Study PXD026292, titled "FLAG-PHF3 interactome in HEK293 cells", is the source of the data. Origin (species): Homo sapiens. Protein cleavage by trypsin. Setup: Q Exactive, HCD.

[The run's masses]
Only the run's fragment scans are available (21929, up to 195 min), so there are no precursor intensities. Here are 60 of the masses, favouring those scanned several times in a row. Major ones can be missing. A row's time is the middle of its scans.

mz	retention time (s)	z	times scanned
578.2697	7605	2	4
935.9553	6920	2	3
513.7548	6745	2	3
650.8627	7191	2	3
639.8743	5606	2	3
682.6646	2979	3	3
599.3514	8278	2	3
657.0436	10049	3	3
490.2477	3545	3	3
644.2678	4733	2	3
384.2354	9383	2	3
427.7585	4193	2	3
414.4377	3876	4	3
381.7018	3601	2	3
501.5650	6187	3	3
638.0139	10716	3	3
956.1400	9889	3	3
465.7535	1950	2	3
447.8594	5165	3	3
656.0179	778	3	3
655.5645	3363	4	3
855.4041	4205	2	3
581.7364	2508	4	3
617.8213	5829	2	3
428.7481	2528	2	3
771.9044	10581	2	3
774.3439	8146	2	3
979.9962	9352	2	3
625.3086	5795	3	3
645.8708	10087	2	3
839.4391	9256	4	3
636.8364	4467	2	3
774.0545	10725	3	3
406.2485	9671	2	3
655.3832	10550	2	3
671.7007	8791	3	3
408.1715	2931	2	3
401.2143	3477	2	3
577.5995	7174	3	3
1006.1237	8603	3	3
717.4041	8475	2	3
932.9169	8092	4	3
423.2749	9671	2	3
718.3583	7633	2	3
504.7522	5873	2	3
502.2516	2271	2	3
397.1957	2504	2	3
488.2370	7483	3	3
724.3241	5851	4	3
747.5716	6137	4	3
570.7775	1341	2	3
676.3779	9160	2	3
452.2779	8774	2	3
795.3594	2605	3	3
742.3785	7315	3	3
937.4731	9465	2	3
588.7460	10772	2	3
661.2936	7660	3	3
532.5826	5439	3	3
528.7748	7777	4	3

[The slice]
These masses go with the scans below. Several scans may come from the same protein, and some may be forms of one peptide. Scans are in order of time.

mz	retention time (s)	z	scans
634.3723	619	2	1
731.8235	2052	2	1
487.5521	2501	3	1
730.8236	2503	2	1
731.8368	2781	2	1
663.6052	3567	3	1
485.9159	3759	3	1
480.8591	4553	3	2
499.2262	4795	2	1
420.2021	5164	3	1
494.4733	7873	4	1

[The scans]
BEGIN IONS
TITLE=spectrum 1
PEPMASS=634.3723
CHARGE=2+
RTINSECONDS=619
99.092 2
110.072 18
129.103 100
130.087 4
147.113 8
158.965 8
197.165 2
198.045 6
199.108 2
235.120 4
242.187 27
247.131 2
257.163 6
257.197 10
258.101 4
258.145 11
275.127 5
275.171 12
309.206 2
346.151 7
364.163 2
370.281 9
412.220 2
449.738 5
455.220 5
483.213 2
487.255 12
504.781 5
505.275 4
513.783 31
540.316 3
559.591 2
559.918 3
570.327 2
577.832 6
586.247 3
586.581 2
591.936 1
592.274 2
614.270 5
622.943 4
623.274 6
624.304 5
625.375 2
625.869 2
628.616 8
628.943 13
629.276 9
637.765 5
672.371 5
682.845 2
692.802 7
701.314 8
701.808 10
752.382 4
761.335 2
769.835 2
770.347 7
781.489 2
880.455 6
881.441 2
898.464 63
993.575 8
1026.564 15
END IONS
Peak assignments:
147.113	y1 +K
275.171	y2 +Q
487.255	y4 +PD
672.371	y6 +GK
898.464	y8 +PE
449.738	y8(2+)
1026.564	y9 +K
513.783	y9(2+)
577.832	y10(2+) +K
242.187	b2 +IK
370.281	b3 +K
781.489	b7
993.575	b9 +PD
129.103	y1-H2O
130.087	y1-NH3
257.163	y2-H2O
258.145	y2-NH3
880.455	y8-H2O
881.441	y8-NH3
504.781	y9-H2O(2+)
505.275	y9-NH3(2+)
625.375	p-H2O(2+)
625.869	p-NH3(2+)
257.197	internal KK
412.220	internal KPEG
624.304	internal PEGKPD
Hits:
* IKKPEGKPDQK: 99%
From: Matrin-3 (MATR3, P43243)

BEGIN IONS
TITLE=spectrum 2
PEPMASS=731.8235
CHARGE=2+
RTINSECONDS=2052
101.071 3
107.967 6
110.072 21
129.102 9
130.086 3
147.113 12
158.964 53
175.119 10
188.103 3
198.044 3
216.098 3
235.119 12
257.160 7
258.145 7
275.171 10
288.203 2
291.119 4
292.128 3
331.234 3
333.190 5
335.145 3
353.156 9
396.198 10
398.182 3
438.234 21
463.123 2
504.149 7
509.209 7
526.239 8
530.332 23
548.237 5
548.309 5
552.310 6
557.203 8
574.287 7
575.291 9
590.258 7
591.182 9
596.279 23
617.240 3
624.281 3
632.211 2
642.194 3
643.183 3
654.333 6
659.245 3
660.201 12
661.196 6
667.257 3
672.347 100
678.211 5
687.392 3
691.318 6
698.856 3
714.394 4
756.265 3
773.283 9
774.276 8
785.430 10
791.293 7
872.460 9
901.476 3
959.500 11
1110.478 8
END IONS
Peak assignments:
147.113	y1 +K
275.171	y2 +Q
438.234	y3 +Y
575.291	y4 +H
672.347	y5 +P
785.430	y6 +L
872.460	y7 +S
959.500	y8 +S
1110.478	y9 +C(triox)
624.281	y10(2+) +H
216.098	b2 +NT
353.156	b3 +H
504.149	b4 +C(triox)
591.182	b5 +S
678.211	b6 +S
791.293	b7 +L
129.102	y1-H2O
130.086	y1-NH3
257.160	y2-H2O
258.145	y2-NH3
335.145	b3-H2O
660.201	b6-H2O
773.283	b7-H2O
774.276	b7-NH3
188.103	a2
235.119	internal PH
292.128	internal YQ
398.182	internal PHY
463.123	internal HC(triox)SS
526.239	internal PHYQ
101.071	imm(Q)
110.072	imm(H)
Hits:
* NTHC(triox)SSLPHYQK: 90%
From: Matrin-3 (MATR3, P43243)

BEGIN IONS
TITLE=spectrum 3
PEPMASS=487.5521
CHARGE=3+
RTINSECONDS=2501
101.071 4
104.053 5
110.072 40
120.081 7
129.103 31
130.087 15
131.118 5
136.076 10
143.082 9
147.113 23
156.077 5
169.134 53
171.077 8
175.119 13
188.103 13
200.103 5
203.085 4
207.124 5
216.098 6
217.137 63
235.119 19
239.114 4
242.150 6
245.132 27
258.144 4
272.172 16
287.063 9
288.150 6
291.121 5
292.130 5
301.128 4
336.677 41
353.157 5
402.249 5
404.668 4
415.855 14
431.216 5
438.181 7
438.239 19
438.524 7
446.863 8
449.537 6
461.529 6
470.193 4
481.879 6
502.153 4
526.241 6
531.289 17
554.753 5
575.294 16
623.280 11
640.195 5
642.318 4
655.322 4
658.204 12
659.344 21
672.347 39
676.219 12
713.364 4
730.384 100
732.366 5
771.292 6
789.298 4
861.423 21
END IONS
Compared with scan 2, this peptide measures about 2.00 Da lighter. Recurring here: scan 2's b2, b3, y1, y3, y4 and y5. Moved by the same mass, divided by the ion's charge: that scan's b4 to 502.153, b6 to 676.219, b7 to 789.298, y10(2+) to 623.280.
Peak assignments:
147.113	y1 +K
438.239	y3 +YQ
575.294	y4 +H
288.150	y4(2+)
672.347	y5 +P
336.677	y5(2+)
554.753	y9(2+)
623.280	y10(2+) +H
415.855	y10(3+)
449.537	y11(3+) +T
216.098	b2 +NT
353.157	b3 +H
502.153	b4 +C(mmts)
676.219	b6 +SS
789.298	b7 +L
129.103	y1-H2O
130.087	y1-NH3
258.144	y2-NH3
655.322	y5-NH3
658.204	b6-H2O
771.292	b7-H2O
188.103	a2
481.879	p-NH3(3+)
526.241	internal PHYQ
101.071	imm(Q)
110.072	imm(H)
136.076	imm(Y)
Hits:
* NTHC(mmts)SSLPHYQK: 99%
From: Matrin-3 (MATR3, P43243)
Further peaks fit a co-eluting peptide: LMAQEQVR [z=2] - y1 175.119, b2 245.132, y3 402.249, y4 531.289, y5 659.344, y6 730.384, y7 861.423

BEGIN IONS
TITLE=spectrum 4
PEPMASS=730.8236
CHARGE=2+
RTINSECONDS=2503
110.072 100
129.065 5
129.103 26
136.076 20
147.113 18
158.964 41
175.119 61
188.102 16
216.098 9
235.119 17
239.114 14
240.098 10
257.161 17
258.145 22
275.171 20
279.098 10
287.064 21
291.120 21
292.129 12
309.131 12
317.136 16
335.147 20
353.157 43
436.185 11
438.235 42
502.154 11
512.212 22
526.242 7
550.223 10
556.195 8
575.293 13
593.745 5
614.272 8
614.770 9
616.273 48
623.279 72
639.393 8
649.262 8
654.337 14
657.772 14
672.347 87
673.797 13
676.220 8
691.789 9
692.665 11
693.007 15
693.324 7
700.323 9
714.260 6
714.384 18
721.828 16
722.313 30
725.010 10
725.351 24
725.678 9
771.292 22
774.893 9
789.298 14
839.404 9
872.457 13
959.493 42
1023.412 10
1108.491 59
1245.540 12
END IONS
Same neutral mass as scan 3, at another charge and at about the same time. Shared peaks include that scan's b4, b6, b7, y1, y3, y4, y5 and y10(2+).
Peak assignments:
147.113	y1 +K
275.171	y2 +Q
438.235	y3 +Y
575.293	y4 +H
672.347	y5 +P
872.457	y7 +SL
959.493	y8 +S
1108.491	y9 +C(mmts)
1245.540	y10 +H
623.279	y10(2+)
673.797	y11(2+) +T
216.098	b2 +NT
353.157	b3 +H
502.154	b4 +C(mmts)
676.220	b6 +SS
789.298	b7 +L
1023.412	b9 +PH
512.212	b9(2+)
593.745	b10(2+) +Y
657.772	b11(2+) +Q
129.103	y1-H2O
257.161	y2-H2O
258.145	y2-NH3
614.272	y10-H2O(2+)
614.770	y10-NH3(2+)
335.147	b3-H2O
771.292	b7-H2O
649.262	b11-NH3(2+)
188.102	a2
722.313	p-NH3(2+)
235.119	internal PH
239.114	internal TH
287.064	internal HC(mmts)
292.129	internal YQ
526.242	internal PHYQ
110.072	imm(H)
136.076	imm(Y)
Hits:
* NTHC(mmts)SSLPHYQK: 99%
From: Matrin-3 (MATR3, P43243)

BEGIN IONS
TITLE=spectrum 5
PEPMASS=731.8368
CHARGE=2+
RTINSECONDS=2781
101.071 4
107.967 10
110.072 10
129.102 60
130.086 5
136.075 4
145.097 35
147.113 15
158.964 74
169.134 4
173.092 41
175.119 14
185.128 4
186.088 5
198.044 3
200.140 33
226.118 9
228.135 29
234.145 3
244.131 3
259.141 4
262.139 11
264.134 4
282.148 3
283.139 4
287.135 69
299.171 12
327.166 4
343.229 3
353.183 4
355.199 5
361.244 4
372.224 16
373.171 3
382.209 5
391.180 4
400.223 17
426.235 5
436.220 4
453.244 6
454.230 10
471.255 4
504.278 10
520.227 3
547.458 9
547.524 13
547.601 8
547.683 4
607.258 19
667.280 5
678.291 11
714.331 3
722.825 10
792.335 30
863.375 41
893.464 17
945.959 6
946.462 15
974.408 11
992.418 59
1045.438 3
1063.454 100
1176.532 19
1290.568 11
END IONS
Peak assignments:
147.113	y1 +K
262.139	y2 +D
391.180	y3 +E
520.227	y4 +E
607.258	y5 +S
678.291	y6 +A
792.335	y7 +N
863.375	y8 +A
992.418	y9 +E
1063.454	y10 +A
1176.532	y11 +L
1290.568	y12 +N
173.092	b2 +TA
287.135	b3 +N
400.223	b4 +L
471.255	b5 +A
129.102	y1-H2O
130.086	y1-NH3
244.131	y2-H2O
373.171	y3-H2O
974.408	y9-H2O
1045.438	y10-H2O
382.209	b4-H2O
453.244	b5-H2O
454.230	b5-NH3
145.097	a2
259.141	a3
372.224	a4
722.825	p-H2O(2+)
185.128	internal LA
186.088	internal AN
200.140	internal NL-CO
228.135	internal NL
299.171	internal ANL
Hits:
* TANLAEANASEEDK: 99%
From: E3 ubiquitin-protein ligase RBBP6 (RBBP6, Q7Z6E9)

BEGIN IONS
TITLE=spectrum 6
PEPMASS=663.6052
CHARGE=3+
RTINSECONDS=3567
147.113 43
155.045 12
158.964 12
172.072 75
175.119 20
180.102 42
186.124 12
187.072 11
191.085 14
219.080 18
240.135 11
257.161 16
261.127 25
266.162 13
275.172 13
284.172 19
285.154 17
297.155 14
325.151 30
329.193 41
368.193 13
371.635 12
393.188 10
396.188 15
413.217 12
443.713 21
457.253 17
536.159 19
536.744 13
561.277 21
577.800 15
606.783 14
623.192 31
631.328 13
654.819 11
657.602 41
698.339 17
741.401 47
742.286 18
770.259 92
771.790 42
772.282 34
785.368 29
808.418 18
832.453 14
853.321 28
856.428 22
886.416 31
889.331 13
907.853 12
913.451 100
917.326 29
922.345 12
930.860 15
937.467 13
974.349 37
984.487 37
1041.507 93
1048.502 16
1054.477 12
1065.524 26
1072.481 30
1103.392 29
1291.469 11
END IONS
Peak assignments:
147.113	y1 +K
284.172	y2 +H
561.277	y4 +NY
698.339	y5 +H
785.368	y6 +S
393.188	y6(2+)
886.416	y7 +T
443.713	y7(2+)
1072.481	y9 +GE
536.744	y9(2+)
536.159	b4
623.192	b5 +S
770.259	b6 +F
917.326	b7 +F
974.349	b8 +G
1103.392	b9 +E
1291.469	b11 +TS
771.790	b13(2+) +HN
853.321	b14(2+) +Y
266.162	y2-H2O
1054.477	y9-H2O
889.331	a7
657.602	p-H2O(3+)
Hits:
* C(mmts)RDDSFFGETSHNYHK: 99%
From: Matrin-3 (MATR3, P43243)

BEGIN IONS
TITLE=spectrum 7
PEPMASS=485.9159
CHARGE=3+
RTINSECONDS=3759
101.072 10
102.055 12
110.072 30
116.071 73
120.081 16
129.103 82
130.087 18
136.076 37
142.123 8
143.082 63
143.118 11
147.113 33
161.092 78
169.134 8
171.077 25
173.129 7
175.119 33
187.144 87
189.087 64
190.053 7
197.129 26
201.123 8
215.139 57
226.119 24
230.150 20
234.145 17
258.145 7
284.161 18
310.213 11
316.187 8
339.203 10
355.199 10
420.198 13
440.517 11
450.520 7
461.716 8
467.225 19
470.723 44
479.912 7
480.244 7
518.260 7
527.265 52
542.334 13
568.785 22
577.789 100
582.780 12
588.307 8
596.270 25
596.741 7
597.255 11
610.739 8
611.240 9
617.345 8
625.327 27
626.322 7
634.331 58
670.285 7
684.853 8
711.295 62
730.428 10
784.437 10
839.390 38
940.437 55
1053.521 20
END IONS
Peak assignments:
175.119	y1 +R
467.225	y3 +YE
596.270	y4 +E
711.295	y5 +D
839.390	y6 +K
420.198	y6(2+)
940.437	y7 +T
470.723	y7(2+)
1053.521	y8 +L
527.265	y8(2+)
577.789	y9(2+) +T
634.331	y10(2+) +L
684.853	y11(2+) +T
189.087	b2 +ST
617.345	b6
461.716	y7-H2O(2+)
518.260	y8-H2O(2+)
568.785	y9-H2O(2+)
625.327	y10-H2O(2+)
171.077	b2-H2O
284.161	b3-H2O
161.092	a2
479.912	p-H2O(3+)
480.244	p-NH3(3+)
187.144	internal TL-CO
197.129	internal TL-H2O
215.139	internal TL
230.150	internal TK
316.187	internal TLT
102.055	imm(E)
136.076	imm(Y)
Hits:
* STLTLTKDEYER: 99%

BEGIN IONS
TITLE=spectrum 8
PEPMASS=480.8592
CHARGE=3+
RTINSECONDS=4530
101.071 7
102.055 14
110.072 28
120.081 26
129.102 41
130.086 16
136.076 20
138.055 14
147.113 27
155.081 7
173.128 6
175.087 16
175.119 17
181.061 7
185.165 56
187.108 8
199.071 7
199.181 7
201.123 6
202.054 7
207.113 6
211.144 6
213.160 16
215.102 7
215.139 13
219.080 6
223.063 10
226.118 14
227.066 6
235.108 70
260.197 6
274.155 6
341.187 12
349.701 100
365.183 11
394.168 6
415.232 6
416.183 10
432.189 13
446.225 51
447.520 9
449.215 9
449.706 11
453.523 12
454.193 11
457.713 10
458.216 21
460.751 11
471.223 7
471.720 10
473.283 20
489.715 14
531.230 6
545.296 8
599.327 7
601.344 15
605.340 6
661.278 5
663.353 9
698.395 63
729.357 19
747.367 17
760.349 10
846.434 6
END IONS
Peak assignments:
147.113	y1 +K
260.197	y2 +L
661.278	y5 +DHC(mmts)
760.349	y6 +V
454.193	y7(2+) +M(ox)
489.715	y8(2+) +A
129.102	y1-H2O
130.086	y1-NH3
457.713	y8-CH4SO(2+)
227.066	b2-H2O
102.055	a1
110.072	imm(H)
Hits:
* EDAM(ox)AM(ox)VDHC(mmts)LK: 90%
From: Matrin-3 (MATR3, P43243)

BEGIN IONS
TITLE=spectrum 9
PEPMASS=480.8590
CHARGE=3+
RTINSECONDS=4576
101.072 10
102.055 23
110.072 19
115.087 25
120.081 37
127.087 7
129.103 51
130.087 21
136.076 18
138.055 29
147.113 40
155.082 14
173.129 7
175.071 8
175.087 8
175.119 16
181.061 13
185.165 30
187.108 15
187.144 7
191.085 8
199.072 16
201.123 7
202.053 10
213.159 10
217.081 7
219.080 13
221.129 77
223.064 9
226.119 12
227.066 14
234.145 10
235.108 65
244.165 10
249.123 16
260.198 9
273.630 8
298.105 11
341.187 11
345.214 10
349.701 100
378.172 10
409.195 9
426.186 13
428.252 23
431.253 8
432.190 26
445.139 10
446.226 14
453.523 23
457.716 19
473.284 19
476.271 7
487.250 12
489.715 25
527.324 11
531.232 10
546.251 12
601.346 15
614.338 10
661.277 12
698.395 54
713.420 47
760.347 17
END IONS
Same precursor as scan 8. Recurring here: that scan's y1, y2, y5, y6 and y8(2+).
Peak assignments:
147.113	y1 +K
260.198	y2 +L
409.195	y3 +C(mmts)
546.251	y4 +H
273.630	y4(2+)
661.277	y5 +D
760.347	y6 +V
489.715	y8(2+) +AM(ox)
129.103	y1-H2O
130.087	y1-NH3
457.716	y8-CH4SO(2+)
227.066	b2-H2O
298.105	b3-H2O
445.139	b4-H2O
102.055	a1
217.081	a2
110.072	imm(H)
Hits:
* EDAM(ox)AM(ox)VDHC(mmts)LK: 99%
From: Matrin-3 (MATR3, P43243)

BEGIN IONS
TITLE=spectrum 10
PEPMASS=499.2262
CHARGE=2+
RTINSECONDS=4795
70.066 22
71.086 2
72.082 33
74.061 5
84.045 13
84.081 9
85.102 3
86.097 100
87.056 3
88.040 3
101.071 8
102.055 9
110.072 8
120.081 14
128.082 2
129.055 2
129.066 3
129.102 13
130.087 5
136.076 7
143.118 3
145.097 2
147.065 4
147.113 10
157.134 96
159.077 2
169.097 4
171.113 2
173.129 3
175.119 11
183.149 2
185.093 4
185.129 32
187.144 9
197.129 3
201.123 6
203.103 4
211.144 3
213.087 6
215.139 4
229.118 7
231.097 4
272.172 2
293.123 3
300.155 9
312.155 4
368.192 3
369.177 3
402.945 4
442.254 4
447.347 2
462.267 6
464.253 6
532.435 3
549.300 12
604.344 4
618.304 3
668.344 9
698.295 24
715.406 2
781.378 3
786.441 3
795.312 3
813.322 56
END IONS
Peak assignments:
175.119	y1 +R
462.267	y4 +SSI
549.300	y5 +S
698.295	y6 +C(mmts)
813.322	y7 +D
185.129	b2 +AL
300.155	b3 +D
795.312	y7-H2O
157.134	a2
173.129	internal SI-CO
201.123	internal SI
229.118	internal LD
86.097	imm(L/I)
88.040	imm(D)
Hits:
* ALDC(mmts)SSSIR: 99%
From: Metastasis-associated protein MTA2 (MTA2, O94776)

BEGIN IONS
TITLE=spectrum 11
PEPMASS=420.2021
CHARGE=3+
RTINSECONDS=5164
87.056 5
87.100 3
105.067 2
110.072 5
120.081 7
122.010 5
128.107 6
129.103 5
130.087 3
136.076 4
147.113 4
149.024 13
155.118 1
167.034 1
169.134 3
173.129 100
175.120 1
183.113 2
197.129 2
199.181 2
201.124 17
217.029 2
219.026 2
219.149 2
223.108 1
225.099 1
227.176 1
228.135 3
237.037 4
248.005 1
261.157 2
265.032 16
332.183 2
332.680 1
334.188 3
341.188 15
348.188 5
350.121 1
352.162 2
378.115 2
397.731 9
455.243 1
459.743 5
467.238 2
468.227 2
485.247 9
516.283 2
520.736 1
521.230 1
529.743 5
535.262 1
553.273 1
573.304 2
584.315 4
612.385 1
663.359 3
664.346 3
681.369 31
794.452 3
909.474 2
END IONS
Peak assignments:
147.113	y1 +K
261.157	y2 +N
348.188	y3 +S
485.247	y4 +H
584.315	y5 +V
681.369	y6 +P
341.188	y6(2+)
794.452	y7 +L
397.731	y7(2+)
909.474	y8 +D
455.243	y8(2+)
529.743	y9(2+) +C(mmts)
201.124	b2 +SI
350.121	b3 +C(mmts)
129.103	y1-H2O
130.087	y1-NH3
467.238	y4-H2O
663.359	y6-H2O
664.346	y6-NH3
332.183	y6-H2O(2+)
520.736	y9-H2O(2+)
521.230	y9-NH3(2+)
183.113	b2-H2O
173.129	a2
169.134	internal PV-CO
197.129	internal PV
225.099	internal HS
237.037	internal C(mmts)D-CO
265.032	internal C(mmts)D
334.188	internal PVH
378.115	internal IC(mmts)D
535.262	internal PVHSN
87.056	imm(N)
110.072	imm(H)
Hits:
* SIC(mmts)DLPVHSNK: 99%
From: Matrin-3 (MATR3, P43243)

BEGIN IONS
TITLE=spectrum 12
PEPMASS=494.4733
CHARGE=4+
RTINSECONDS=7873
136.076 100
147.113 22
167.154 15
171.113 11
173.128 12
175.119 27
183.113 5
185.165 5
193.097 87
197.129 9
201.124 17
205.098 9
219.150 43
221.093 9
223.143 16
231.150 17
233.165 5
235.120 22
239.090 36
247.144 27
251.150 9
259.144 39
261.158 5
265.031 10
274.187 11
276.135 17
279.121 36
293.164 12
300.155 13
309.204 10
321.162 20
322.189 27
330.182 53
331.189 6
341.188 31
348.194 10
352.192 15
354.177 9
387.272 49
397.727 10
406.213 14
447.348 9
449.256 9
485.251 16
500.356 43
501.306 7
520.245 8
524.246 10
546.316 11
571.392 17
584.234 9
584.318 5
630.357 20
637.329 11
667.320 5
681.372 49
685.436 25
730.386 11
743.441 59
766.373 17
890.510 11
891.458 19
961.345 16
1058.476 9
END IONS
Compared with scan 11, the neutral mass is about 716.28 Da heavier. Shared peaks include scan 11's y1, y2, y3, y4, y5, y6, y6(2+) and y7(2+).
Peak assignments:
147.113	y1 +K
261.158	y2 +N
348.194	y3 +S
485.251	y4 +H
584.318	y5 +V
681.372	y6 +P
341.188	y6(2+)
397.727	y7(2+) +L
1058.476	y9 +C(mmts)D
221.093	b2 +GY
330.182	y3-H2O
891.458	y8-H2O
193.097	a2
584.234	internal PHLC(mmts)S
136.076	imm(Y)
Hits:
* GYPHLC(mmts)SIC(mmts)DLPVHSNK: 99%
From: Matrin-3 (MATR3, P43243)

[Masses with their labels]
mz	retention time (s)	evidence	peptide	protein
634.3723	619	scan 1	IKKPEGKPDQK	MATR3
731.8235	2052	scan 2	NTHC(triox)SSLPHYQK	MATR3
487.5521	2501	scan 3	NTHC(mmts)SSLPHYQK	MATR3
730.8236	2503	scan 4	NTHC(mmts)SSLPHYQK	MATR3
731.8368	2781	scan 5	TANLAEANASEEDK	RBBP6
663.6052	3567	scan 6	C(mmts)RDDSFFGETSHNYHK	MATR3
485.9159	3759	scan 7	STLTLTKDEYER	-
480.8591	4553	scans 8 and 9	EDAM(ox)AM(ox)VDHC(mmts)LK	MATR3
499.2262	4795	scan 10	ALDC(mmts)SSSIR	MTA2
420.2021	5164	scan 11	SIC(mmts)DLPVHSNK	MATR3
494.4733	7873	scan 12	GYPHLC(mmts)SIC(mmts)DLPVHSNK	MATR3

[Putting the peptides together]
- Scans 1, 2, 3, 4, 6, 8, 9, 11 and 12: 6 peptides of Matrin-3 (MATR3, P43243). These scans cover residues 230-245, 288-304, 477-487, 543-554 and 818-829 of its 847 residues.